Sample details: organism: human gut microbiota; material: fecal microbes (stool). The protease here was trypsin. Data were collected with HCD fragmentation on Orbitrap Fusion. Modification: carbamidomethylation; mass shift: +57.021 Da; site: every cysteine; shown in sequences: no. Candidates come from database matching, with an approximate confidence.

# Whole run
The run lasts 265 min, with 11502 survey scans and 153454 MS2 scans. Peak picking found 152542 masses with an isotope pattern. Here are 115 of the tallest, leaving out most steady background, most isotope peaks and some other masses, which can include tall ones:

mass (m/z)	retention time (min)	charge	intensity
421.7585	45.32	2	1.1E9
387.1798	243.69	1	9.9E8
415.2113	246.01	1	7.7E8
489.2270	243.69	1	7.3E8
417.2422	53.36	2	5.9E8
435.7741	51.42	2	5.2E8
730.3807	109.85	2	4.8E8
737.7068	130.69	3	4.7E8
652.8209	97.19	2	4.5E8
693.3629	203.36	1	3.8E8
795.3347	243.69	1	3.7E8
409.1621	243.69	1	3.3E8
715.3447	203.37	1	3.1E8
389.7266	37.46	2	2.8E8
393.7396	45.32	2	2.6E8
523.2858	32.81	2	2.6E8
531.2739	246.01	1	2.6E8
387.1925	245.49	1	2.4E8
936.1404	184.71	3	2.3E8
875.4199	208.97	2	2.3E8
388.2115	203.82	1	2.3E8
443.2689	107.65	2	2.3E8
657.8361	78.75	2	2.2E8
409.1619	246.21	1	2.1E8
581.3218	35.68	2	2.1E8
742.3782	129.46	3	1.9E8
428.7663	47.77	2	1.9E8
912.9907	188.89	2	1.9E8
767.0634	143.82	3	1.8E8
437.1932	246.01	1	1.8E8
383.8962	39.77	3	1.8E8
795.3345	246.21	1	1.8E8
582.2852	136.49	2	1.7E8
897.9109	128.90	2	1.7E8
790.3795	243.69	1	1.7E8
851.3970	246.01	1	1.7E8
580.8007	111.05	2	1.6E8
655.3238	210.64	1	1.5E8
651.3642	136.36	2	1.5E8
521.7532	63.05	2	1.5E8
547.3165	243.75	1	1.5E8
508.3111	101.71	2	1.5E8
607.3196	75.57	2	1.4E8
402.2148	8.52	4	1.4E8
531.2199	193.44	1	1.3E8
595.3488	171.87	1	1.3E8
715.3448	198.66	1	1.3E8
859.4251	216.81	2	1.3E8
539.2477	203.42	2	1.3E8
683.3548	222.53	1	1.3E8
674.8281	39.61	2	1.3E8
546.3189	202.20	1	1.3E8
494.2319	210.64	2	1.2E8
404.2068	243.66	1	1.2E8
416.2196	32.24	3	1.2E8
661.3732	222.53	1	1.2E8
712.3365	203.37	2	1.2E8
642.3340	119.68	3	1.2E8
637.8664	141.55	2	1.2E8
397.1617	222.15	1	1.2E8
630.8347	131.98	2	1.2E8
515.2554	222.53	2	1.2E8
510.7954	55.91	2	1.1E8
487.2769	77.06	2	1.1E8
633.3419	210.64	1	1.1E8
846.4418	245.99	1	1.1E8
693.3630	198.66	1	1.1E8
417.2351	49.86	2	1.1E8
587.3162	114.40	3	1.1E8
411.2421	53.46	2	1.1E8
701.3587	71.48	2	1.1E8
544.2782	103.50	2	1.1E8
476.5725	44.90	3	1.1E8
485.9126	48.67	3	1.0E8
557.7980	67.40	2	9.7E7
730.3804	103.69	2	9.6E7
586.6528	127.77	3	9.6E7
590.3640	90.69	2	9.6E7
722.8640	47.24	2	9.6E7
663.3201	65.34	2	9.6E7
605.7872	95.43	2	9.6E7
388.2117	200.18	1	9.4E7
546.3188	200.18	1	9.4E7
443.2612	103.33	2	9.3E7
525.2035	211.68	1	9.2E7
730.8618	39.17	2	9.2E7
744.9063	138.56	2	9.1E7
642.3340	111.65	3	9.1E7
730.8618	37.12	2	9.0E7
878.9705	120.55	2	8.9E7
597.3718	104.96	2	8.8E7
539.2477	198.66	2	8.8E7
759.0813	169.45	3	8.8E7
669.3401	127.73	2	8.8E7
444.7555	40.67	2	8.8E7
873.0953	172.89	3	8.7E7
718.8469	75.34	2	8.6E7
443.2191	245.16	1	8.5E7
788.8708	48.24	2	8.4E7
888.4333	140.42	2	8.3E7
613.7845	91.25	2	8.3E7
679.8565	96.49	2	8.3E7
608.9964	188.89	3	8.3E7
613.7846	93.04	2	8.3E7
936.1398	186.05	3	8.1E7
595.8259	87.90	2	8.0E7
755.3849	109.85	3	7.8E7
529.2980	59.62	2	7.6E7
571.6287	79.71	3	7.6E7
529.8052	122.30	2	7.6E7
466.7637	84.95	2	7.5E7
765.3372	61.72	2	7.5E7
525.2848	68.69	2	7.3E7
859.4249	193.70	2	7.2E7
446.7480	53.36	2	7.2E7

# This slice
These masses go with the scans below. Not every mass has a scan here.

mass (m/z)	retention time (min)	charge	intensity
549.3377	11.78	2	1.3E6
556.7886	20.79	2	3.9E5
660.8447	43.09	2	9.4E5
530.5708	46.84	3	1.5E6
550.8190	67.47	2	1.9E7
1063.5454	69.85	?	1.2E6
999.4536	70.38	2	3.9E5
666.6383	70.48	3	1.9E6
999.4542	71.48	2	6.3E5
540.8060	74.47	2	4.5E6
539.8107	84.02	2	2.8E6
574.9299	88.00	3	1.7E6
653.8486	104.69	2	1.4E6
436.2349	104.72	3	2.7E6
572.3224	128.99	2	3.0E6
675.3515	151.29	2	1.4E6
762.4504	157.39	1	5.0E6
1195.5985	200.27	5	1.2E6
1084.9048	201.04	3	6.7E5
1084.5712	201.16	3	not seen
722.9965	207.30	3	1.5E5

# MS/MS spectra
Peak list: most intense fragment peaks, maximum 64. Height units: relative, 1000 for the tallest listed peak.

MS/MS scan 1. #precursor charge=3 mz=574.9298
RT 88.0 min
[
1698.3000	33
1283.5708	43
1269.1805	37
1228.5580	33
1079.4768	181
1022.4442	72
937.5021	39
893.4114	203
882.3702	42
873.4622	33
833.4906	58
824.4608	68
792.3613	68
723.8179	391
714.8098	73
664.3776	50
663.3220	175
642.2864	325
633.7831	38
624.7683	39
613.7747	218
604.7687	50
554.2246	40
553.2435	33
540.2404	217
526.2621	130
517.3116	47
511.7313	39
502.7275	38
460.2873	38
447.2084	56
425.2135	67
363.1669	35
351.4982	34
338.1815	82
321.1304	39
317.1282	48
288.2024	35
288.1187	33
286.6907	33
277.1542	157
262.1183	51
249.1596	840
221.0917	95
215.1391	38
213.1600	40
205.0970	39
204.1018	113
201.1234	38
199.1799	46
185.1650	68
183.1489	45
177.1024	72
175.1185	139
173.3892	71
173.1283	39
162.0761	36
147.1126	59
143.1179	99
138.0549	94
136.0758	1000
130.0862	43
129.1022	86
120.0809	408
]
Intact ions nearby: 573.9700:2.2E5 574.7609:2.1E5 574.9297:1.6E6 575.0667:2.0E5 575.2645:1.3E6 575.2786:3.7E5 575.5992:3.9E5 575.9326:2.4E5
Assigned peaks:
| m/z | ion |
|---|---|
| 120.08 | F immonium |
| 136.08 | Y immonium |
| 175.12 | y1 |
| 177.10 | internal-GF-CO |
| 205.10 | internal-GF |
| 221.09 | internal-YG |
| 249.16 | a2 |
| 262.12 | internal-GFG |
| 277.15 | b2 |
| 288.12 | internal-GET |
| 338.18 | y2 |
| 425.21 | y3 |
| 447.21 | y7(2+) |
| 502.73 | y8-H2O(2+) |
| 511.73 | y8(2+) |
| 526.26 | y4 |
| 540.24 | y9(2+) |
| 604.77 | y10-H2O(2+) |
| 613.77 | y10(2+) |
| 642.29 | y11(2+) |
| 663.32 | y5 |
| 714.81 | y12-H2O(2+) |
| 723.82 | y12(2+) |
| 792.36 | y6 |
| 893.41 | y7 |
| 1022.44 | y8 |
| 1079.48 | y9 |
| 1283.57 | y11 |
Candidate: YLYGFGETEHTSYR
Confidence: almost certain
Also possible: none close

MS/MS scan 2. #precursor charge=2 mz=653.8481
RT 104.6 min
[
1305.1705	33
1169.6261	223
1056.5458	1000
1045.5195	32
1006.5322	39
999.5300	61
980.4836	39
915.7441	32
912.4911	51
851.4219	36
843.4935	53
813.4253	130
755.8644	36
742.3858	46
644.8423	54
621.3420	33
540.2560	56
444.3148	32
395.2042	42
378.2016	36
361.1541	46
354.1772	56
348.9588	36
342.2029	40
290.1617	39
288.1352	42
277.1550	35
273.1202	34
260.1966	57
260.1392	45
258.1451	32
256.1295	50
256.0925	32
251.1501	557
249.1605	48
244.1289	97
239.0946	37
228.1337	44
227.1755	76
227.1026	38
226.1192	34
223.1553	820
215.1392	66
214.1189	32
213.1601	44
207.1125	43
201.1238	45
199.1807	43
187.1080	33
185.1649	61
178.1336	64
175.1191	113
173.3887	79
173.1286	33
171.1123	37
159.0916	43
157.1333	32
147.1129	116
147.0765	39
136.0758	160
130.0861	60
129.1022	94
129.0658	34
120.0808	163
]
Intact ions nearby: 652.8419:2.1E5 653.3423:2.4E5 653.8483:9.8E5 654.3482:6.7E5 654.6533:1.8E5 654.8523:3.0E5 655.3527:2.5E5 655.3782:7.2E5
Assigned peaks:
| m/z | ion |
|---|---|
| 120.08 | F immonium |
| 171.11 | internal-IG |
| 175.12 | y1 |
| 187.11 | internal-SV |
| 223.16 | a2 |
| 226.12 | internal-GSV-H2O |
| 244.13 | internal-GSV |
| 251.15 | b2 |
| 258.15 | internal-IGS |
| 290.16 | b3-H2O |
| 395.20 | b4 |
| 644.84 | p-H2O(2+) |
| 742.39 | y6 |
| 813.43 | y7 |
| 912.49 | y8 |
| 999.53 | y9 |
| 1056.55 | y10 |
| 1169.63 | y11 |
Candidate: HIGSVASFFVSR
Confidence: almost certain
Also possible: none close

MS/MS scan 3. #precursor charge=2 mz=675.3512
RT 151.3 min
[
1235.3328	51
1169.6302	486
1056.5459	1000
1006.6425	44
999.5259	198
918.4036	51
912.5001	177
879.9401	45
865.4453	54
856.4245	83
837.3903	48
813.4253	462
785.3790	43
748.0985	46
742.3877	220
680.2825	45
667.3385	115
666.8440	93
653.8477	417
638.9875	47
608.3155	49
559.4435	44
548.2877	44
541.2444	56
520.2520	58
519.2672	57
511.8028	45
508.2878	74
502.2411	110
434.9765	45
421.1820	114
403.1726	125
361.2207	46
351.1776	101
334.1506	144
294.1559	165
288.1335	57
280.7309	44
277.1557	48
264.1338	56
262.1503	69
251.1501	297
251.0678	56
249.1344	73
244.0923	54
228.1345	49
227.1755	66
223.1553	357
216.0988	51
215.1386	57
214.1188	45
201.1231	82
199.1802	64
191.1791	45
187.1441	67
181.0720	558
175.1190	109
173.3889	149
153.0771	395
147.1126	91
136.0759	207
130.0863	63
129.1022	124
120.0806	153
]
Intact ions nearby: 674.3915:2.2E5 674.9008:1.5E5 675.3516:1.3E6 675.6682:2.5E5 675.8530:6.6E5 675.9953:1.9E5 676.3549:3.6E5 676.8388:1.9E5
Against scan 2, this peptide measures about 43.01 Da heavier. Shared peaks include scan 2's y1, y6, y7, y8, y9, y10 and y11. Shifted by that mass: scan 2's b2 to 294.16.
Assigned peaks:
| m/z | ion |
|---|---|
| 120.08 | F immonium |
| 153.08 | a1 |
| 175.12 | y1 |
| 181.07 | b1 |
| 262.15 | y2 |
| 294.16 | b2 |
| 351.18 | b3 |
| 361.22 | y3 |
| 508.29 | y4 |
| 519.27 | b5-H2O |
| 608.32 | b6 |
| 666.84 | p-NH3(2+) |
| 742.39 | y6 |
| 813.43 | y7 |
| 912.50 | y8 |
| 999.53 | y9 |
| 1056.55 | y10 |
| 1169.63 | y11 |
Candidate: (carb)-HIGSVASFFVSR
Confidence: highly likely
Also possible: none close

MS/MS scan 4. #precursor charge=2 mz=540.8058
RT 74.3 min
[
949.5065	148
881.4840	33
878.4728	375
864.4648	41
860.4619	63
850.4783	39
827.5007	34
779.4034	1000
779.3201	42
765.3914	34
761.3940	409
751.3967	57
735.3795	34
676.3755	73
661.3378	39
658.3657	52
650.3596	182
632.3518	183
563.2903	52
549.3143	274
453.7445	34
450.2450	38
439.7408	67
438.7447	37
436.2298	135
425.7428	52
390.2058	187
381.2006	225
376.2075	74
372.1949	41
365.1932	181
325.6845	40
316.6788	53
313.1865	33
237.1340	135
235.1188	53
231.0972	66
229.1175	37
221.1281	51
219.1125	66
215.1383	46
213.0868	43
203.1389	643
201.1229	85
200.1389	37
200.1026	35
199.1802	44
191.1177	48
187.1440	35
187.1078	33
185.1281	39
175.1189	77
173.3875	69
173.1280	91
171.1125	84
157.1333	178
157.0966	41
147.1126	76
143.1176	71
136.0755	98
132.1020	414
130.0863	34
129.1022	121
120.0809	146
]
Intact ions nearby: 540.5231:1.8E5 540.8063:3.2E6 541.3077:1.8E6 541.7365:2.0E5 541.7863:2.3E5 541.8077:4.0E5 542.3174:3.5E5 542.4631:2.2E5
Assigned peaks:
| m/z | ion |
|---|---|
| 132.10 | y1 |
| 143.12 | internal-VA-CO |
| 171.11 | internal-VA |
| 185.13 | y2-H2O |
| 187.14 | internal-LT-CO |
| 200.10 | internal-QA |
| 201.12 | internal-EV-CO |
| 203.14 | y2 |
| 213.09 | internal-TE-H2O |
| 215.14 | internal-LT |
| 229.12 | internal-EV |
| 231.10 | internal-TE |
| 237.13 | b2 |
| 313.19 | internal-QAL |
| 316.68 | b6-H2O(2+) |
| 325.68 | b6(2+) |
| 365.19 | b3 |
| 381.20 | b7-H2O(2+) |
| 390.21 | b7(2+) |
| 436.23 | b4 |
| 439.74 | b8(2+) |
| 450.25 | internal-HQAL |
| 549.31 | b5 |
| 632.35 | b6-H2O |
| 650.36 | b6 |
| 761.39 | b7-H2O |
| 779.40 | b7 |
| 850.48 | a8 |
| 860.46 | b8-H2O |
| 878.47 | b8 |
| 949.51 | b9 |
Candidate: VHQALTEVAI
Confidence: almost certain
Also possible: none close

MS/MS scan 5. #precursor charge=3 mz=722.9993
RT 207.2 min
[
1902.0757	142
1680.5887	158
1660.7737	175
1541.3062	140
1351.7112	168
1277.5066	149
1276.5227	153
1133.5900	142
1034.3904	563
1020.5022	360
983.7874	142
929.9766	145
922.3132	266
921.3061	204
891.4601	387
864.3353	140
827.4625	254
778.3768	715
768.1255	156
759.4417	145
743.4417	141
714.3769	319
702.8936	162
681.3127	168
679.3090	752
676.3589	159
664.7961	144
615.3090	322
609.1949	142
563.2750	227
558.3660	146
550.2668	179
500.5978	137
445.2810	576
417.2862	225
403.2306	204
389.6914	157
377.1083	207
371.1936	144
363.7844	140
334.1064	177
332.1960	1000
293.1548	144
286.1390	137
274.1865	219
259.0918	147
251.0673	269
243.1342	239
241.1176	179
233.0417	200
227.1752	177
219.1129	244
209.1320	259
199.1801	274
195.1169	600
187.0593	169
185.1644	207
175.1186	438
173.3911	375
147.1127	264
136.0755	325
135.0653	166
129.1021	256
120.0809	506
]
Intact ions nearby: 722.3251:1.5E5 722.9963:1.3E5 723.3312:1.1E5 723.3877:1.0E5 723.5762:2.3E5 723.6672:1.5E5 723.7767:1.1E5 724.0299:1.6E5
Assigned peaks:
| m/z | ion |
|---|---|
| 175.12 | y1 |
| 274.19 | y2 |
| 334.11 | b3 |
| 389.69 | y6(2+) |
| 403.23 | y3 |
| 550.27 | y4 |
| 615.31 | y5-CH4SO |
| 679.31 | y5 |
| 714.38 | y6-CH4SO |
| 778.38 | y6 |
| 827.46 | y7-CH4SO |
| 891.46 | y7 |
| 921.31 | b8 |
| 1020.50 | y8 |
| 1034.39 | b9 |
| 1133.59 | y9 |
| 1276.52 | b11 |
Candidate: ADM(ox)VDDEELLELVEM(ox)EVR
Confidence: almost certain
Also possible: none close

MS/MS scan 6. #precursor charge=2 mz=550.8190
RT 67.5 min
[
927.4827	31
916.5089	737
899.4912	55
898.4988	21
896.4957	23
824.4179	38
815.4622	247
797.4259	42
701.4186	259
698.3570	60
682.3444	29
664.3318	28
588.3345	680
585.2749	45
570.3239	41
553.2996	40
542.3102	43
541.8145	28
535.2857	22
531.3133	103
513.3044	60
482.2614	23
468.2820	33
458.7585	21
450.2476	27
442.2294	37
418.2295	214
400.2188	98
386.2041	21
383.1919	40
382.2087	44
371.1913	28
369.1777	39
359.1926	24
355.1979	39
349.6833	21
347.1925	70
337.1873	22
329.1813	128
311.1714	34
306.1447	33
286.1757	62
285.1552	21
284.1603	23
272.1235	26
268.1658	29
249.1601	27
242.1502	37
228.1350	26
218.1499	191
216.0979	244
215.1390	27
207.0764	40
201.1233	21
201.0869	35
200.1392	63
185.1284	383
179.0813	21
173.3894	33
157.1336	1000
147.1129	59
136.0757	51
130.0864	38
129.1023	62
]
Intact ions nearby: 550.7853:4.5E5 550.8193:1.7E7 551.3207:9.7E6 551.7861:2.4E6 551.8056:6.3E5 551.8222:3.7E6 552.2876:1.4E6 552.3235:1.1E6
Assigned peaks:
| m/z | ion |
|---|---|
| 129.10 | y1-H2O |
| 130.09 | y1-NH3 |
| 147.11 | y1 |
| 157.13 | a2 |
| 185.13 | b2 |
| 200.14 | y2-H2O |
| 201.09 | internal-AE |
| 201.12 | y2-NH3 |
| 215.14 | internal-IT |
| 216.10 | internal-TN |
| 218.15 | y2 |
| 228.14 | internal-NL |
| 242.15 | internal-GLA |
| 268.17 | b3-H2O |
| 272.12 | internal-AEA |
| 285.16 | internal-NLG |
| 286.18 | b3 |
| 329.18 | y3-H2O |
| 347.19 | y3 |
| 371.19 | internal-GLAE |
| 382.21 | b4-H2O |
| 383.19 | b4-NH3 |
| 386.20 | internal-TNLG |
| 400.22 | b4 |
| 418.23 | y4 |
| 450.25 | y9-NH3(2+) |
| 458.76 | y9(2+) |
| 513.30 | b5 |
| 531.31 | y5 |
| 541.81 | p-H2O(2+) |
| 542.31 | p-NH3(2+) |
| 553.30 | b6-NH3 |
| 570.32 | b6 |
| 588.33 | y6 |
| 701.42 | y7 |
| 815.46 | y8 |
| 898.50 | y9-H2O |
| 899.49 | y9-NH3 |
| 916.51 | y9 |
Candidate: AITNLGLAEAK
Confidence: almost certain
Also possible: none close

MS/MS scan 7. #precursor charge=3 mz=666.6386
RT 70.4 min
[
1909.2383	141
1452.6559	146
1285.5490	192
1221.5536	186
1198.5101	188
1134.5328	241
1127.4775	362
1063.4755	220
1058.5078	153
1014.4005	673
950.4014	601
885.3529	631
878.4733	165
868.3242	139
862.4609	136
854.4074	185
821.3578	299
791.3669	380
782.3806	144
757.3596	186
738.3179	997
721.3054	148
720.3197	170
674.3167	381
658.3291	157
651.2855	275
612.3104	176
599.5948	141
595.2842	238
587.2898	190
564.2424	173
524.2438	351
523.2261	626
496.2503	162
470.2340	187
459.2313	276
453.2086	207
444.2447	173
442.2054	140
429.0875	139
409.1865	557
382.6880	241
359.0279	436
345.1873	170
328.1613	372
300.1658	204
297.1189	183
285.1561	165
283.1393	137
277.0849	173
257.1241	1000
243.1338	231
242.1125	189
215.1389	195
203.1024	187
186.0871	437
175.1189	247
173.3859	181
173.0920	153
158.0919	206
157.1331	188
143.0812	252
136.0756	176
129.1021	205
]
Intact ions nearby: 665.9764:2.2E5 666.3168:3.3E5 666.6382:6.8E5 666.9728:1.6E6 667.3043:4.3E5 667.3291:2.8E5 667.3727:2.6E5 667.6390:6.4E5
Assigned peaks:
| m/z | ion |
|---|---|
| 143.08 | b2 |
| 158.09 | y1-NH3 |
| 173.09 | internal-AT |
| 175.12 | y1 |
| 186.09 | internal-AN |
| 215.14 | internal-LE-CO |
| 243.13 | internal-LE |
| 257.12 | b3 |
| 277.08 | internal-EM(ox) |
| 285.16 | internal-AGGV |
| 300.17 | a4 |
| 328.16 | b4 |
| 345.19 | y3-CH4SO |
| 409.19 | y3 |
| 442.21 | b6 |
| 459.23 | y4-CH4SO |
| 523.23 | y4 |
| 524.24 | b7-NH3 |
| 564.24 | y9(2+) |
| 587.29 | y5-CH4SO |
| 595.28 | b8-NH3 |
| 612.31 | b8 |
| 651.29 | y5 |
| 674.32 | y6-CH4SO |
| 738.32 | y6 |
| 782.38 | b10-H2O |
| 821.36 | y7-CH4SO |
| 854.41 | b11-NH3 |
| 868.32 | y7-NH3 |
| 885.35 | y7 |
| 950.40 | y8-CH4SO |
| 1014.40 | y8 |
| 1063.48 | y9-CH4SO |
| 1127.48 | y9 |
| 1198.51 | y10 |
| 1221.55 | y11-CH4SO |
| 1285.55 | y11 |
Candidate: AANAGGVATSALEM(ox)SQNSM(ox)R
Confidence: almost certain
Also possible: none close

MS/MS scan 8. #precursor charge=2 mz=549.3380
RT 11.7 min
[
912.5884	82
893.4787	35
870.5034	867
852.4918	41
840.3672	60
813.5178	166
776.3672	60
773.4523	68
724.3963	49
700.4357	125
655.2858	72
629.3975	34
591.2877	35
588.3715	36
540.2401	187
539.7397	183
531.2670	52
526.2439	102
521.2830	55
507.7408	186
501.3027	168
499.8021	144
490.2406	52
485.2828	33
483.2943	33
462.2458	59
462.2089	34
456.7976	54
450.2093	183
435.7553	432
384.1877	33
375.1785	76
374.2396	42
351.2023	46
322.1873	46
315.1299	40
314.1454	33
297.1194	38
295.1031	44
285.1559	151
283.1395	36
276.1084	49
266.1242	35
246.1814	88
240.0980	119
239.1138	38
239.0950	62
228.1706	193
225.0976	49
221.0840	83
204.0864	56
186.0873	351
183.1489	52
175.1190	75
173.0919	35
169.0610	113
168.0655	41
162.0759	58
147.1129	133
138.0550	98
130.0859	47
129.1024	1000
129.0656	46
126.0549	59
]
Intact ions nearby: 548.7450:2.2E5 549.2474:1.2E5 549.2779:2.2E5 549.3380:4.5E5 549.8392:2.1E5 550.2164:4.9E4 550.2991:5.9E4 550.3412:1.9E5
Assigned peaks:
| m/z | ion |
|---|---|
| 129.10 | y1-H2O |
| 130.09 | y1-NH3 |
| 147.11 | y1 |
| 228.17 | b2 |
| 246.18 | y2 |
| 283.14 | internal-PGQ |
| 374.24 | y3 |
| 384.19 | internal-PGQT |
| 435.76 | y8(2+) |
| 499.80 | y9(2+) |
| 588.37 | y5 |
| 773.45 | y7 |
| 852.49 | b8 |
| 870.50 | y8 |
Candidate: VKPGQTIQVK
Confidence: almost certain
Also possible: none close

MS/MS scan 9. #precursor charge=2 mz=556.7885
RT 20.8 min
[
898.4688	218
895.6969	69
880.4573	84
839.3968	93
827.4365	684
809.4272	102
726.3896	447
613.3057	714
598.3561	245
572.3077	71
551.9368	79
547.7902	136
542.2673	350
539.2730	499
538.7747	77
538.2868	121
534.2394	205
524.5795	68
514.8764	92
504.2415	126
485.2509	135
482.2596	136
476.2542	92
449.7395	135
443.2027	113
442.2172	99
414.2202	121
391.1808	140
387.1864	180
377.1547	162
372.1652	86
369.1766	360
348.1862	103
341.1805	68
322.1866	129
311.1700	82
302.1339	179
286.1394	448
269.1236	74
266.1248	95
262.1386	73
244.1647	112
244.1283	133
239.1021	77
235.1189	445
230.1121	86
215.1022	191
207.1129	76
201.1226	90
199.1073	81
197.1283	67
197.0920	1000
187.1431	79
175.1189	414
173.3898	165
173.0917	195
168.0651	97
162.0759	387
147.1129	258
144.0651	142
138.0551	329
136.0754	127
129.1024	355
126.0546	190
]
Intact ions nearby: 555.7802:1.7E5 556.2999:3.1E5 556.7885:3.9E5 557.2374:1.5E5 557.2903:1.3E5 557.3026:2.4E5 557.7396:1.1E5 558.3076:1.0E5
Assigned peaks:
| m/z | ion |
|---|---|
| 129.10 | y1-H2O |
| 144.07 | b1 |
| 147.11 | y1 |
| 173.09 | internal-AT |
| 197.09 | b2-H2O |
| 215.10 | b2 |
| 244.13 | y2-NH3 |
| 266.12 | internal-AGH |
| 286.14 | b3 |
| 348.19 | y3 |
| 369.18 | b4-H2O |
| 387.19 | b4 |
| 414.22 | y8(2+) |
| 449.74 | y9(2+) |
| 476.25 | y10-H2O(2+) |
| 482.26 | b5-H2O |
| 485.25 | y4 |
| 542.27 | y5 |
| 613.31 | y6 |
| 726.39 | y7 |
| 809.43 | y8-H2O |
| 827.44 | y8 |
| 880.46 | y9-H2O |
| 898.47 | y9 |
Candidate: (ac)-TAATIAGHSNK
Confidence: almost certain
Also possible: none close

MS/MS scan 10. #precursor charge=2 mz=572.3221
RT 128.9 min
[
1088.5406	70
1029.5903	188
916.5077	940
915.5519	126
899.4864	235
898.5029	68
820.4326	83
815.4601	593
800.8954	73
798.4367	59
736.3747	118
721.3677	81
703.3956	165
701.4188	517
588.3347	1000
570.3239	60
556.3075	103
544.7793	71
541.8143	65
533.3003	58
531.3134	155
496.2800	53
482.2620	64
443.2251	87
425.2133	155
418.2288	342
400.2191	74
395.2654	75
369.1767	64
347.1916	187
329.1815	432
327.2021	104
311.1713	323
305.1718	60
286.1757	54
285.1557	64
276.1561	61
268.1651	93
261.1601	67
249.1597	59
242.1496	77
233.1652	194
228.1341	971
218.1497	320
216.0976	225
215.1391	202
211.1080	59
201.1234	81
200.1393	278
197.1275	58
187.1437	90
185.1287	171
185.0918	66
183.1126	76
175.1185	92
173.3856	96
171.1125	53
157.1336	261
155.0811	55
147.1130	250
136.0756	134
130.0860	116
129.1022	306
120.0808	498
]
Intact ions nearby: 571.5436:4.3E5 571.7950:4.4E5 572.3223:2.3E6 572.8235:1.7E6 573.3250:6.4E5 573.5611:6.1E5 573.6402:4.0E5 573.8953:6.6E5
Relative to scan 6, the neutral mass is about 43.01 Da heavier. The peaks in common include scan 6's y2, y3, y4, y5, y6, y7, y8 and y9. Moved by the same mass: scan 6's b2 to 228.13, b3 to 329.18, b4 to 443.23, b5 to 556.31.
Assigned peaks:
| m/z | ion |
|---|---|
| 129.10 | y1-H2O |
| 130.09 | y1-NH3 |
| 147.11 | y1 |
| 157.13 | internal-LA-CO |
| 171.11 | internal-LG |
| 185.13 | internal-LA |
| 187.14 | internal-IT-CO |
| 197.13 | internal-IT-H2O |
| 200.14 | a2 |
| 201.12 | y2-NH3 |
| 215.14 | internal-IT |
| 216.10 | internal-TN |
| 218.15 | y2 |
| 228.13 | b2 |
| 242.15 | internal-GLA |
| 285.16 | internal-NLG |
| 311.17 | b3-H2O |
| 329.18 | b3 |
| 347.19 | y3 |
| 400.22 | y4-H2O |
| 418.23 | y4 |
| 425.21 | b4-H2O |
| 443.23 | b4 |
| 531.31 | y5 |
| 556.31 | b5 |
| 570.32 | y6-H2O |
| 588.33 | y6 |
| 701.42 | y7 |
| 798.44 | y8-NH3 |
| 815.46 | y8 |
| 898.50 | y9-H2O |
| 899.49 | y9-NH3 |
| 916.51 | y9 |
| 1029.59 | y10 |
Candidate: (carb)-AITNLGLAEAK
Confidence: highly likely
Also possible: none close

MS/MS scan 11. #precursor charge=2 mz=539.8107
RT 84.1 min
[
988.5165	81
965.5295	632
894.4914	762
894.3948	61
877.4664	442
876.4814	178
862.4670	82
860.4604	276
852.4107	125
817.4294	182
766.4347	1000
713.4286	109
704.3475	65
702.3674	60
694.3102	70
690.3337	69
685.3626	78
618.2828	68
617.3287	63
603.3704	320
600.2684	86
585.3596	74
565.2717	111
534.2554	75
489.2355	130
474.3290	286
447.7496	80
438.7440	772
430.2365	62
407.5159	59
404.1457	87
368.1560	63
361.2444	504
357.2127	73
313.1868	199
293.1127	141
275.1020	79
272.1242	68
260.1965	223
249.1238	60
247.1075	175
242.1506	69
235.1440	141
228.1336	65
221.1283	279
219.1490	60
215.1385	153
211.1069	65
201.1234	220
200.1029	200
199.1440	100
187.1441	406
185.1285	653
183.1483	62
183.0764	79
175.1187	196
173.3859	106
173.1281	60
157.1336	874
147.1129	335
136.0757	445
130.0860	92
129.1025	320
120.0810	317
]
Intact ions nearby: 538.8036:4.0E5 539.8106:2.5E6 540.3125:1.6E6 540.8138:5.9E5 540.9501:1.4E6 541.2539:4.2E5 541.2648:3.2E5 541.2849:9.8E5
Assigned peaks:
| m/z | ion |
|---|---|
| 129.10 | y1-H2O |
| 130.09 | y1-NH3 |
| 136.08 | Y immonium |
| 147.11 | y1 |
| 157.13 | a2 |
| 185.13 | b2 |
| 187.14 | internal-LT-CO |
| 200.10 | internal-AQ |
| 215.14 | internal-LT |
| 260.20 | y2 |
| 275.10 | internal-YE-H2O |
| 293.11 | internal-YE |
| 313.19 | b3 |
| 361.24 | y3 |
| 438.74 | y7-H2O(2+) |
| 447.75 | y7(2+) |
| 474.33 | y4 |
| 534.26 | internal-QYEL |
| 585.36 | y5-H2O |
| 603.37 | y5 |
| 766.43 | y6 |
| 876.48 | y7-H2O |
| 877.47 | y7-NH3 |
| 894.49 | y7 |
| 965.53 | y8 |
Candidate: LAQYELTLK
Confidence: almost certain
Also possible: none close

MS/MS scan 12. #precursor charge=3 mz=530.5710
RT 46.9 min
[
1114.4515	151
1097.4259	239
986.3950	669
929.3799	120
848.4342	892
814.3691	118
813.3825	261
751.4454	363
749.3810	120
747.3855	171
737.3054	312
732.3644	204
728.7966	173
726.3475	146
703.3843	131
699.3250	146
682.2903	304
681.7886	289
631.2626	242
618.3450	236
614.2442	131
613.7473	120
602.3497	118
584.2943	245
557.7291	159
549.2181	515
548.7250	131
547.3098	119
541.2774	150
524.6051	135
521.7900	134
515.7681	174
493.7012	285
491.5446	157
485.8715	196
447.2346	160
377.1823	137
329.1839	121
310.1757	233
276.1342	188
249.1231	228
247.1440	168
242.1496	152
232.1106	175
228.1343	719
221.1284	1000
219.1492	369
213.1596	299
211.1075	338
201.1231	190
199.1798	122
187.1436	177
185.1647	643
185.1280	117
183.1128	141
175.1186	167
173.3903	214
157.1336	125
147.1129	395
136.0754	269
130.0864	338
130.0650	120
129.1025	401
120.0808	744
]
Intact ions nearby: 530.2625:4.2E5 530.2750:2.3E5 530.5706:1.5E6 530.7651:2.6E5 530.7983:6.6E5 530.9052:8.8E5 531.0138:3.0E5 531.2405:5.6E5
Assigned peaks:
| m/z | ion |
|---|---|
| 120.08 | F immonium |
| 129.10 | y1-H2O |
| 130.09 | y1-NH3 |
| 147.11 | y1 |
| 211.11 | b2-NH3 |
| 221.13 | internal-TF-CO |
| 228.13 | b2 |
| 249.12 | internal-TF |
| 276.13 | internal-FQ |
| 329.18 | b3 |
| 377.18 | internal-QTF |
| 447.23 | y3 |
| 493.70 | y8(2+) |
| 548.73 | y9-H2O(2+) |
| 549.22 | y9-NH3(2+) |
| 557.73 | y9(2+) |
| 584.29 | y4 |
| 631.26 | y10(2+) |
| 681.79 | y11(2+) |
| 682.29 | y5-NH3 |
| 699.33 | y5 |
| 737.31 | y12-NH3(2+) |
| 929.38 | y7 |
| 986.40 | y8 |
| 1097.43 | y9-NH3 |
| 1114.45 | y9 |
Candidate: VQTFQGDDDHNWK
Confidence: almost certain
Also possible: none close

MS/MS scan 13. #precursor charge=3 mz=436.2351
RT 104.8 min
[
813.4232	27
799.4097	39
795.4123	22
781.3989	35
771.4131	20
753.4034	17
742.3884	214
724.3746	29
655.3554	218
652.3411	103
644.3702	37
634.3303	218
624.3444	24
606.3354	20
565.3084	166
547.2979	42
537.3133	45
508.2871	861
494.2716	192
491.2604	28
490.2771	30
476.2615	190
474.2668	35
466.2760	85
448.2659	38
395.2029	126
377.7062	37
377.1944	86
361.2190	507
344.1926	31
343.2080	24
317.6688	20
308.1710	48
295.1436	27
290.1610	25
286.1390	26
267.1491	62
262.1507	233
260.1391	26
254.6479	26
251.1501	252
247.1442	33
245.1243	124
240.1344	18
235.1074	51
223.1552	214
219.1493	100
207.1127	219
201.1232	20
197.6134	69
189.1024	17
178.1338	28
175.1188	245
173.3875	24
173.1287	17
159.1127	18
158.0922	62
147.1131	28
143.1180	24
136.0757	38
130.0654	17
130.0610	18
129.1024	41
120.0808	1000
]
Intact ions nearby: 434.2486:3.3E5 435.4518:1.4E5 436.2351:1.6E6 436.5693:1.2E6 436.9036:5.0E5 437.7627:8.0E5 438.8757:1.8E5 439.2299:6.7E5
Same neutral mass as scan 2, in a different charge state and at about the same time. The peaks in common include that scan's b2, b4, y1, y6 and y7.
Assigned peaks:
| m/z | ion |
|---|---|
| 120.08 | F immonium |
| 158.09 | y1-NH3 |
| 175.12 | y1 |
| 189.10 | b4-H2O(2+) |
| 207.11 | internal-SF-CO |
| 219.15 | internal-FV-CO |
| 223.16 | a2 |
| 235.11 | internal-SF |
| 245.12 | y2-NH3 |
| 247.14 | internal-FV |
| 251.15 | b2 |
| 254.65 | y4(2+) |
| 262.15 | y2 |
| 267.15 | internal-FF-CO |
| 290.16 | b3-H2O |
| 295.14 | internal-FF |
| 308.17 | b3 |
| 317.67 | b7-H2O(2+) |
| 343.21 | y3-H2O |
| 344.19 | y3-NH3 |
| 361.22 | y3 |
| 377.19 | b4-H2O |
| 395.20 | b4 |
| 466.28 | a5 |
| 476.26 | b5-H2O |
| 490.28 | y4-H2O |
| 491.26 | y4-NH3 |
| 494.27 | b5 |
| 508.29 | y4 |
| 537.31 | a6 |
| 547.30 | b6-H2O |
| 565.31 | b6 |
| 624.34 | a7 |
| 634.33 | b7-H2O |
| 652.34 | b7 |
| 655.36 | y5 |
| 724.37 | y6-H2O |
| 742.39 | y6 |
| 771.41 | a8 |
| 781.40 | b8-H2O |
| 795.41 | y7-H2O |
| 799.41 | b8 |
| 813.42 | y7 |
Candidate: HIGSVASFFVSR
Confidence: almost certain
Also possible: none close

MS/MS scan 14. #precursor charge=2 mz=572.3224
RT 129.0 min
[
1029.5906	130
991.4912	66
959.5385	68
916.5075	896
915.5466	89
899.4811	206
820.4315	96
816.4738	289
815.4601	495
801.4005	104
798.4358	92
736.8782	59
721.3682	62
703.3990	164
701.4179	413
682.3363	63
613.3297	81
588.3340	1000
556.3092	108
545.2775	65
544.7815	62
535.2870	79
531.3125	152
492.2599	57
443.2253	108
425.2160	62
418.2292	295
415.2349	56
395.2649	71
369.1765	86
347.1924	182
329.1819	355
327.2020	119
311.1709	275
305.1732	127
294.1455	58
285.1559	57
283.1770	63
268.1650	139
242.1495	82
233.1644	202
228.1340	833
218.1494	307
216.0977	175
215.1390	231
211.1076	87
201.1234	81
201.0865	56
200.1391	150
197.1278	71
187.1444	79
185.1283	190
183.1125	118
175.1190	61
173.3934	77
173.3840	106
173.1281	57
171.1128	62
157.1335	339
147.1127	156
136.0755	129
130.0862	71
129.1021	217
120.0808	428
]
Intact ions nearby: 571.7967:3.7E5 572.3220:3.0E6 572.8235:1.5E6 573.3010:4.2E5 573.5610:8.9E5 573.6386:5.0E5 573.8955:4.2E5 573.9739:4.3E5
The same precursor as scan 10 and at about the same time. Recurring here: that scan's y3, y4, y5, y6, y7, y8, y9 and y10.
Assigned peaks:
| m/z | ion |
|---|---|
| 129.10 | y1-H2O |
| 130.09 | y1-NH3 |
| 147.11 | y1 |
| 157.13 | internal-LA-CO |
| 171.11 | internal-LG |
| 185.13 | internal-LA |
| 187.14 | internal-IT-CO |
| 197.13 | internal-IT-H2O |
| 200.14 | a2 |
| 201.09 | internal-AE |
| 201.12 | y2-NH3 |
| 215.14 | internal-IT |
| 216.10 | internal-TN |
| 218.15 | y2 |
| 228.13 | b2 |
| 242.15 | internal-GLA |
| 285.16 | internal-NLG |
| 311.17 | b3-H2O |
| 329.18 | b3 |
| 347.19 | y3 |
| 418.23 | y4 |
| 425.22 | b4-H2O |
| 443.23 | b4 |
| 531.31 | y5 |
| 556.31 | b5 |
| 588.33 | y6 |
| 613.33 | b6 |
| 701.42 | y7 |
| 798.44 | y8-NH3 |
| 815.46 | y8 |
| 899.48 | y9-NH3 |
| 916.51 | y9 |
| 1029.59 | y10 |
Candidate: (carb)-AITNLGLAEAK
Confidence: highly likely
Also possible: none close

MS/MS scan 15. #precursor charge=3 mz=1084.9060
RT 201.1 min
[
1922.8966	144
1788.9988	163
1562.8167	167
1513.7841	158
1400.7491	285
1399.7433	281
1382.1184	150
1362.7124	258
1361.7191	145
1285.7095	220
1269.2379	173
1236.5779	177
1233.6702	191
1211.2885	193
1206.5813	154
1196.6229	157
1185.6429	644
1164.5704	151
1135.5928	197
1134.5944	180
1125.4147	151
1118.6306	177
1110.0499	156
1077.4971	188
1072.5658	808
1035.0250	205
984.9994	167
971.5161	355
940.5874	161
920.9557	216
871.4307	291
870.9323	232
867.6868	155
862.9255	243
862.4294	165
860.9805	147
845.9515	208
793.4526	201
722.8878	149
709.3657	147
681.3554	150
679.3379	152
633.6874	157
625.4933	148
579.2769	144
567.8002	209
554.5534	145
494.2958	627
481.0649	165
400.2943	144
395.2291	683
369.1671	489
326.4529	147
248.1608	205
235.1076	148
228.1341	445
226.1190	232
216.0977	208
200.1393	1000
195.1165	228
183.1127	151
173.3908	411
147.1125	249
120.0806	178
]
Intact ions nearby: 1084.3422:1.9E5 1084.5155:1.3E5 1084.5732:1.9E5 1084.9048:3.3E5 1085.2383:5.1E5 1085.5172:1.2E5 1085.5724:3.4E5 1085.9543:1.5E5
Assigned peaks:
| m/z | ion |
|---|---|
| 120.08 | F immonium |
| 147.11 | y1 |
| 200.14 | a2 |
| 216.10 | internal-NT |
| 228.13 | b2 |
| 248.16 | y2 |
| 395.23 | y3 |
| 494.30 | y4 |
| 681.36 | b12(2+) |
| 971.52 | y8 |
| 1072.57 | y9 |
| 1118.63 | b10 |
| 1185.64 | y10 |
| 1233.67 | b11 |
| 1361.72 | b12 |
| 1362.71 | b12 13C |
| 1399.74 | y12 |
| 1400.75 | y12 13C |
| 1562.82 | y13 |
Candidate: NIPTVHPIFVDQLNTYDVITSQYVVFTK selected as M+1
Confidence: highly likely
Also possible: none close

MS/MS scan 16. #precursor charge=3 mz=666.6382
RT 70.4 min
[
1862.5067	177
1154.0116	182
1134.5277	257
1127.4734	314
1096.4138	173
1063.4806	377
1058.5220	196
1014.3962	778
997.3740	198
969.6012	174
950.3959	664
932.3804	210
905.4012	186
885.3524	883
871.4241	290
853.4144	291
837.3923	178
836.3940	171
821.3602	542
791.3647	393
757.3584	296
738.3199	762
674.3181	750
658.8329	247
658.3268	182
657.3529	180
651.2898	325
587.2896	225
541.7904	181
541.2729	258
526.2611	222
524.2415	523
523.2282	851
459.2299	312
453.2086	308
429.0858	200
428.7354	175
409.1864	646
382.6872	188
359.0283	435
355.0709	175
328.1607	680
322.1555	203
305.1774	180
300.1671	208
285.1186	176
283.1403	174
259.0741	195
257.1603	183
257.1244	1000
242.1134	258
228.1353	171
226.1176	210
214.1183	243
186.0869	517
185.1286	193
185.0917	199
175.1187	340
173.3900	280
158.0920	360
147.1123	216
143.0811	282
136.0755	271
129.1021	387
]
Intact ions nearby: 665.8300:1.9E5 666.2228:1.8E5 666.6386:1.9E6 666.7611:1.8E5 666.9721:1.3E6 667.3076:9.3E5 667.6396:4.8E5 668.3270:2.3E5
Same precursor as scan 7 and at about the same time. Recurring here: scan 7's y1, y3, y4, y5, y6, y7, y8 and y9.
Assigned peaks:
| m/z | ion |
|---|---|
| 143.08 | b2 |
| 158.09 | y1-NH3 |
| 175.12 | y1 |
| 185.13 | internal-AL |
| 186.09 | internal-AN |
| 214.12 | internal-GGV |
| 228.14 | internal-GVA |
| 257.12 | b3 |
| 300.17 | a4 |
| 322.16 | y2 |
| 328.16 | b4 |
| 409.19 | y3 |
| 459.23 | y4-CH4SO |
| 523.23 | y4 |
| 524.24 | b7-NH3 |
| 541.27 | b7 |
| 587.29 | y5-CH4SO |
| 651.29 | y5 |
| 674.32 | y6-CH4SO |
| 738.32 | y6 |
| 821.36 | y7-CH4SO |
| 853.41 | b11-H2O |
| 871.42 | b11 |
| 885.35 | y7 |
| 950.40 | y8-CH4SO |
| 997.37 | y8-NH3 |
| 1014.40 | y8 |
| 1063.48 | y9-CH4SO |
| 1127.47 | y9 |
Candidate: AANAGGVATSALEM(ox)SQNSM(ox)R
Confidence: almost certain
Also possible: none close

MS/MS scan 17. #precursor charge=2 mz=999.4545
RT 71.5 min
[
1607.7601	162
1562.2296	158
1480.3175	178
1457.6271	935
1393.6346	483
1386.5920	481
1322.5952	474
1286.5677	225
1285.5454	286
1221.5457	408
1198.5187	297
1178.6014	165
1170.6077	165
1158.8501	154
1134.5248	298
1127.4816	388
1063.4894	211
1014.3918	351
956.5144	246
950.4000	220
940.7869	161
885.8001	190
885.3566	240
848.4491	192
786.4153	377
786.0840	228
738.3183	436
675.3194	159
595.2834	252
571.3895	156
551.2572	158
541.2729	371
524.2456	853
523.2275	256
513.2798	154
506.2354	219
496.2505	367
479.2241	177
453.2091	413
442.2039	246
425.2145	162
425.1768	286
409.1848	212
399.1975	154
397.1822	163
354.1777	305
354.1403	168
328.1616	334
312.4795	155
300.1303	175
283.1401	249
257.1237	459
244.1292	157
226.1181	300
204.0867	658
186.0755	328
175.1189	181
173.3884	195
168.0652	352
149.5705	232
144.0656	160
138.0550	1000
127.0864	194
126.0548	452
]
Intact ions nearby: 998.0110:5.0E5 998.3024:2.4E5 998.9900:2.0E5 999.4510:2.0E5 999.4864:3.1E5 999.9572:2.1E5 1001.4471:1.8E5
The same neutral mass as scan 7, in a different charge state. Shared peaks include scan 7's y3, y4, y6, y7, y8, y9, y10 and y11.
Assigned peaks:
| m/z | ion |
|---|---|
| 175.12 | y1 |
| 257.12 | b3 |
| 300.13 | internal-NAGG |
| 328.16 | b4 |
| 409.18 | y3 |
| 425.18 | b6-NH3 |
| 442.20 | b6 |
| 513.28 | a7 |
| 523.23 | y4 |
| 524.25 | b7-NH3 |
| 541.27 | b7 |
| 595.28 | b8-NH3 |
| 738.32 | y6 |
| 885.36 | y7 |
| 950.40 | y8-CH4SO |
| 1014.39 | y8 |
| 1127.48 | y9 |
| 1134.52 | y10-CH4SO |
| 1198.52 | y10 |
| 1221.55 | y11-CH4SO |
| 1285.55 | y11 |
| 1322.60 | y12-CH4SO |
| 1386.59 | y12 |
| 1393.63 | y13-CH4SO |
| 1457.63 | y13 |
Candidate: AANAGGVATSALEM(ox)SQNSM(ox)R
Confidence: almost certain
Also possible: none close

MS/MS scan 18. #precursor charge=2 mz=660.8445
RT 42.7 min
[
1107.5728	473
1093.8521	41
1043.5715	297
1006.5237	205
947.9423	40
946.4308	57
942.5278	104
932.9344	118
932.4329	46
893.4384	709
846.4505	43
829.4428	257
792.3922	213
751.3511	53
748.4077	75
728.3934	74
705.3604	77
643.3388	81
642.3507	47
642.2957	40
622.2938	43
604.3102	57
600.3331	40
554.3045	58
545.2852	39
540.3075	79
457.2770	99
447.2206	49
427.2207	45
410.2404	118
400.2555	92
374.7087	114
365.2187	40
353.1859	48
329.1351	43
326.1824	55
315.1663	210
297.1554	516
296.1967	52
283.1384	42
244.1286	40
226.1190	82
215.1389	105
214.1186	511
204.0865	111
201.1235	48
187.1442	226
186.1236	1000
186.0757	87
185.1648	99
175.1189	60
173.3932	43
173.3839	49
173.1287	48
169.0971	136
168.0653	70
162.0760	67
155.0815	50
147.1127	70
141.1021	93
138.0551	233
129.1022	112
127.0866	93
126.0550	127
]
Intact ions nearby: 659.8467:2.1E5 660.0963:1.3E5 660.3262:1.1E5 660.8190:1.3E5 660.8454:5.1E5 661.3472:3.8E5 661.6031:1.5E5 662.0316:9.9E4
Assigned peaks:
| m/z | ion |
|---|---|
| 127.09 | internal-GP-CO |
| 129.10 | y1-H2O |
| 147.11 | y1 |
| 155.08 | internal-GP |
| 173.13 | internal-VT-CO |
| 186.12 | a2 |
| 187.14 | internal-TI-CO |
| 201.12 | internal-VT |
| 214.12 | b2 |
| 215.14 | internal-TI |
| 297.16 | b3-H2O |
| 315.17 | b3 |
| 353.19 | y7(2+) |
| 400.26 | y4 |
| 410.24 | b4-H2O |
| 447.22 | y9(2+) |
| 457.28 | y5 |
| 545.29 | y11-H2O(2+) |
| 604.31 | y6 |
| 705.36 | y7 |
| 728.39 | y8-CH4SO |
| 792.39 | y8 |
| 829.44 | y9-CH4SO |
| 893.44 | y9 |
| 942.53 | y10-CH4SO |
| 1006.52 | y10 |
| 1043.57 | y11-CH4SO |
| 1107.57 | y11 |
Candidate: NVTITSTM(ox)GPGVK
Confidence: almost certain
Also possible: none close

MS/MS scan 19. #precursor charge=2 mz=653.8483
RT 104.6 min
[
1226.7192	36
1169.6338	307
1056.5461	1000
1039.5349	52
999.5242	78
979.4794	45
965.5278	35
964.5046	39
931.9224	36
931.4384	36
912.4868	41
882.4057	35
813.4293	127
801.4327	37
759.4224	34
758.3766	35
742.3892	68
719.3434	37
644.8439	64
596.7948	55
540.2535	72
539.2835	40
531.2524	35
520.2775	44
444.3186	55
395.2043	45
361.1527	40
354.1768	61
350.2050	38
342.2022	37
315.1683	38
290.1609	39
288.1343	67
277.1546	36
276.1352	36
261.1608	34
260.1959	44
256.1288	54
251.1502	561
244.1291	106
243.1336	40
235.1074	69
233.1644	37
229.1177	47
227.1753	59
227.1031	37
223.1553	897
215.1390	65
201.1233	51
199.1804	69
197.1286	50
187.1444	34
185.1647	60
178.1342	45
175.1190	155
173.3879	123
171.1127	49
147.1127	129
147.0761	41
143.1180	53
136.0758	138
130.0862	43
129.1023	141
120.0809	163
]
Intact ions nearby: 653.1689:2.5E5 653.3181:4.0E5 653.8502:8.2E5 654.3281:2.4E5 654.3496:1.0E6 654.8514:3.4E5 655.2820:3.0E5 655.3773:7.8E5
Same precursor as scan 2 and at about the same time. Shared peaks include that scan's b4, y1, y6, y7, y8, y9, y10 and y11.
Assigned peaks:
| m/z | ion |
|---|---|
| 120.08 | F immonium |
| 143.12 | internal-IG-CO |
| 171.11 | internal-IG |
| 175.12 | y1 |
| 223.16 | a2 |
| 235.11 | internal-SF |
| 244.13 | internal-GSV |
| 251.15 | b2 |
| 290.16 | b3-H2O |
| 315.17 | internal-GSVA |
| 395.20 | b4 |
| 644.84 | p-H2O(2+) |
| 742.39 | y6 |
| 813.43 | y7 |
| 912.49 | y8 |
| 999.52 | y9 |
| 1056.55 | y10 |
| 1169.63 | y11 |
Candidate: HIGSVASFFVSR
Confidence: almost certain
Also possible: none close

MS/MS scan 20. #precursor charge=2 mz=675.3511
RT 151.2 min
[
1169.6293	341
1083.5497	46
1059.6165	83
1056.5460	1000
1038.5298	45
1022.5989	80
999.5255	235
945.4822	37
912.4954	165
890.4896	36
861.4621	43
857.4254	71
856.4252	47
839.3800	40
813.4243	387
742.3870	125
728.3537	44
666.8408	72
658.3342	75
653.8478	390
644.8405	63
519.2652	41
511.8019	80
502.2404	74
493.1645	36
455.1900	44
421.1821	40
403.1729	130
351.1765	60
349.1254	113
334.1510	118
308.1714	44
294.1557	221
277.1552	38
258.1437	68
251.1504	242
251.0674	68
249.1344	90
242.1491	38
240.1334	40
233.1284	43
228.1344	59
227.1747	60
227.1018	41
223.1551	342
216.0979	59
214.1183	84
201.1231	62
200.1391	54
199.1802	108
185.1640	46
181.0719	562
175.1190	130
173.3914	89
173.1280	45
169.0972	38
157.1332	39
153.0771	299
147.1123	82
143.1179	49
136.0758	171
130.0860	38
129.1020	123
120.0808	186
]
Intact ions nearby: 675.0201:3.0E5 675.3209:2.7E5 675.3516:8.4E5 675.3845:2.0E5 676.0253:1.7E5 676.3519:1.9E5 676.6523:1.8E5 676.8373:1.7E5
The same precursor as scan 3 and at about the same time. Recurring here: scan 3's b3, y1, y6, y7, y8, y9, y10 and y11.
Assigned peaks:
| m/z | ion |
|---|---|
| 120.08 | F immonium |
| 153.08 | a1 |
| 175.12 | y1 |
| 181.07 | b1 |
| 240.13 | internal-IGS-H2O |
| 258.14 | internal-IGS |
| 294.16 | b2 |
| 351.18 | b3 |
| 519.27 | b5-H2O |
| 666.84 | p-NH3(2+) |
| 742.39 | y6 |
| 813.42 | y7 |
| 912.50 | y8 |
| 999.53 | y9 |
| 1038.53 | y10-H2O |
| 1056.55 | y10 |
| 1169.63 | y11 |
Candidate: (carb)-HIGSVASFFVSR
Confidence: highly likely
Also possible: none close

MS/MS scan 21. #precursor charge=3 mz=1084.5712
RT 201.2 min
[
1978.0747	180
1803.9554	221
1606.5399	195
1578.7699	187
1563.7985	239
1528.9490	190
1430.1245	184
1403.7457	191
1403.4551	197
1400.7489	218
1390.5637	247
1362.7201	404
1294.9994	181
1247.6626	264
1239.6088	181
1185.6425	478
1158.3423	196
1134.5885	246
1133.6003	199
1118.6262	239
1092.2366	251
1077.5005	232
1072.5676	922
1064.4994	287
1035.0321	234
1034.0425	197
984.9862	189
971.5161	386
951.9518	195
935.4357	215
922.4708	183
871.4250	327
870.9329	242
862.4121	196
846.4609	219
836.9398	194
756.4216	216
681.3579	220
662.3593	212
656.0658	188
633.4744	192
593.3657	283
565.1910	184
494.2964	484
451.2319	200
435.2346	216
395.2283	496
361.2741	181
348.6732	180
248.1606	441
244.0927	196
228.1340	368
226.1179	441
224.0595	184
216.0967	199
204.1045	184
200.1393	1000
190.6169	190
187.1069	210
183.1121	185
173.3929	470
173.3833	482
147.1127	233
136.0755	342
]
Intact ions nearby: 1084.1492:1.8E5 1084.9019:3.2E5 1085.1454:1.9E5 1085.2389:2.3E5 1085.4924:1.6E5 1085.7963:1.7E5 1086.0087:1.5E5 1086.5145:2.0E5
Assigned peaks:
| m/z | ion |
|---|---|
| 136.08 | Y immonium |
| 147.11 | y1 |
| 200.14 | a2 |
| 228.13 | b2 |
| 248.16 | y2 |
| 395.23 | y3 |
| 435.23 | internal-PTVH |
| 494.30 | y4 |
| 593.37 | y5 |
| 662.36 | b6 |
| 681.36 | b12(2+) |
| 756.42 | y6 |
| 836.94 | b15-NH3(2+) |
| 971.52 | y8 |
| 1034.04 | b18(2+) |
| 1072.57 | y9 |
| 1118.63 | b10 |
| 1185.64 | y10 |
Candidate: NIPTVHPIFVDQLNTYDVITSQYVVFTK
Confidence: highly likely
Also possible: none close

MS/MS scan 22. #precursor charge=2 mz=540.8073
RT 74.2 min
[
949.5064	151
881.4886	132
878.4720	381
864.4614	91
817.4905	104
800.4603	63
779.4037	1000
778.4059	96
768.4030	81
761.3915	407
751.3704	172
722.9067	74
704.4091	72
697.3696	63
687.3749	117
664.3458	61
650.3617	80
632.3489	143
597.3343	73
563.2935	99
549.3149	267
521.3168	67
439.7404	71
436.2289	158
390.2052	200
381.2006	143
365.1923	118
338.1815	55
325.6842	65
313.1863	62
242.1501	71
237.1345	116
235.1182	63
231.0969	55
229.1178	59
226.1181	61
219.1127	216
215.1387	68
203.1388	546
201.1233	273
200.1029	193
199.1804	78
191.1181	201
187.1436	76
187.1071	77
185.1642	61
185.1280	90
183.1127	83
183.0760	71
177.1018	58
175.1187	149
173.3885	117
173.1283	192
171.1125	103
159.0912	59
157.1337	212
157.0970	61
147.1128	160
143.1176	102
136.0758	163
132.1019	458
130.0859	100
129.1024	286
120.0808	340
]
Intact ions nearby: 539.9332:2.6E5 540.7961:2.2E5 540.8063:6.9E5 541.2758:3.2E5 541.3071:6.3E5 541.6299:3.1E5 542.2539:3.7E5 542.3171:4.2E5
Same precursor as scan 4 and at about the same time. Recurring here: that scan's b6(2+), b7, b7(2+), b8, b8(2+), b9, y1 and y2.
Assigned peaks:
| m/z | ion |
|---|---|
| 132.10 | y1 |
| 143.12 | internal-VA-CO |
| 171.11 | internal-VA |
| 185.13 | y2-H2O |
| 187.14 | internal-LT-CO |
| 200.10 | internal-QA |
| 201.12 | internal-EV-CO |
| 203.14 | y2 |
| 215.14 | internal-LT |
| 229.12 | internal-EV |
| 231.10 | internal-TE |
| 237.13 | b2 |
| 313.19 | internal-QAL |
| 325.68 | b6(2+) |
| 365.19 | b3 |
| 381.20 | b7-H2O(2+) |
| 390.21 | b7(2+) |
| 436.23 | b4 |
| 439.74 | b8(2+) |
| 521.32 | a5 |
| 549.31 | b5 |
| 632.35 | b6-H2O |
| 650.36 | b6 |
| 761.39 | b7-H2O |
| 779.40 | b7 |
| 878.47 | b8 |
| 949.51 | b9 |
Candidate: VHQALTEVAI
Confidence: almost certain
Also possible: none close

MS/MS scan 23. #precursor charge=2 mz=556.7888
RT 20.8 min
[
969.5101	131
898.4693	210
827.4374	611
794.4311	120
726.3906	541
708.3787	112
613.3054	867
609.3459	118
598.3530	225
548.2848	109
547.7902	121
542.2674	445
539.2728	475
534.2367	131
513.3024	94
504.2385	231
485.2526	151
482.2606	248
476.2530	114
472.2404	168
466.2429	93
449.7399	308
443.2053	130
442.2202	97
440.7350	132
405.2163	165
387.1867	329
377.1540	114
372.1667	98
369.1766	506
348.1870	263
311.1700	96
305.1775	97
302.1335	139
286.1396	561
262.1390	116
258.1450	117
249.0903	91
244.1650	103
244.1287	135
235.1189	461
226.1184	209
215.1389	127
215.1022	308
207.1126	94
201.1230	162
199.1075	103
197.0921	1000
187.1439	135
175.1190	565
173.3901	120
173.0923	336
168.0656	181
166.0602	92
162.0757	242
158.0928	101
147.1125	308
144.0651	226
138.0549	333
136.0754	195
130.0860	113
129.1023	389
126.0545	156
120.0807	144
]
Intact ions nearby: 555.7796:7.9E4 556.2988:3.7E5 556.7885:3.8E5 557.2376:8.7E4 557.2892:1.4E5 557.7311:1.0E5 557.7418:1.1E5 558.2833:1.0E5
The same precursor as scan 9 and at about the same time. Recurring here: that scan's y1, y3, y5, y6, y7, y8, y9 and y9(2+).
Assigned peaks:
| m/z | ion |
|---|---|
| 129.10 | y1-H2O |
| 130.09 | y1-NH3 |
| 144.07 | b1 |
| 147.11 | y1 |
| 173.09 | internal-AT |
| 187.14 | internal-TI-CO |
| 197.09 | b2-H2O |
| 215.10 | b2 |
| 215.14 | internal-TI |
| 244.13 | y2-NH3 |
| 258.15 | a3 |
| 286.14 | b3 |
| 348.19 | y3 |
| 369.18 | b4-H2O |
| 387.19 | b4 |
| 405.22 | y8-H2O(2+) |
| 440.74 | y9-H2O(2+) |
| 449.74 | y9(2+) |
| 476.25 | y10-H2O(2+) |
| 482.26 | b5-H2O |
| 542.27 | y5 |
| 613.31 | y6 |
| 708.38 | y7-H2O |
| 726.39 | y7 |
| 827.44 | y8 |
| 898.47 | y9 |
| 969.51 | y10 |
Candidate: (ac)-TAATIAGHSNK
Confidence: almost certain
Also possible: none close

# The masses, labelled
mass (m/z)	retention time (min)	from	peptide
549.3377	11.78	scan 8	VKPGQTIQVK
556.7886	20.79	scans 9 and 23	(ac)-TAATIAGHSNK
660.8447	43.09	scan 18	NVTITSTM(ox)GPGVK
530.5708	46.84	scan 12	VQTFQGDDDHNWK
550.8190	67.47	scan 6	AITNLGLAEAK
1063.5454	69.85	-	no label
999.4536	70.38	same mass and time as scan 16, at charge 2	AANAGGVATSALEM(ox)SQNSM(ox)R
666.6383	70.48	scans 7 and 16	AANAGGVATSALEM(ox)SQNSM(ox)R
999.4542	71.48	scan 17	AANAGGVATSALEM(ox)SQNSM(ox)R
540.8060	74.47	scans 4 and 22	VHQALTEVAI
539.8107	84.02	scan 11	LAQYELTLK
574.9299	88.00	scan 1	YLYGFGETEHTSYR
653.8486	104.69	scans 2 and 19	HIGSVASFFVSR
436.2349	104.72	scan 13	HIGSVASFFVSR
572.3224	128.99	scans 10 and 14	(carb)-AITNLGLAEAK
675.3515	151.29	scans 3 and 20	(carb)-HIGSVASFFVSR
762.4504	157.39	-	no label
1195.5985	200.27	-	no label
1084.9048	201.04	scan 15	NIPTVHPIFVDQLNTYDVITSQYVVFTK selected as M+1
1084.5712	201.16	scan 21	NIPTVHPIFVDQLNTYDVITSQYVVFTK
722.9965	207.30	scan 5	ADM(ox)VDDEELLELVEM(ox)EVR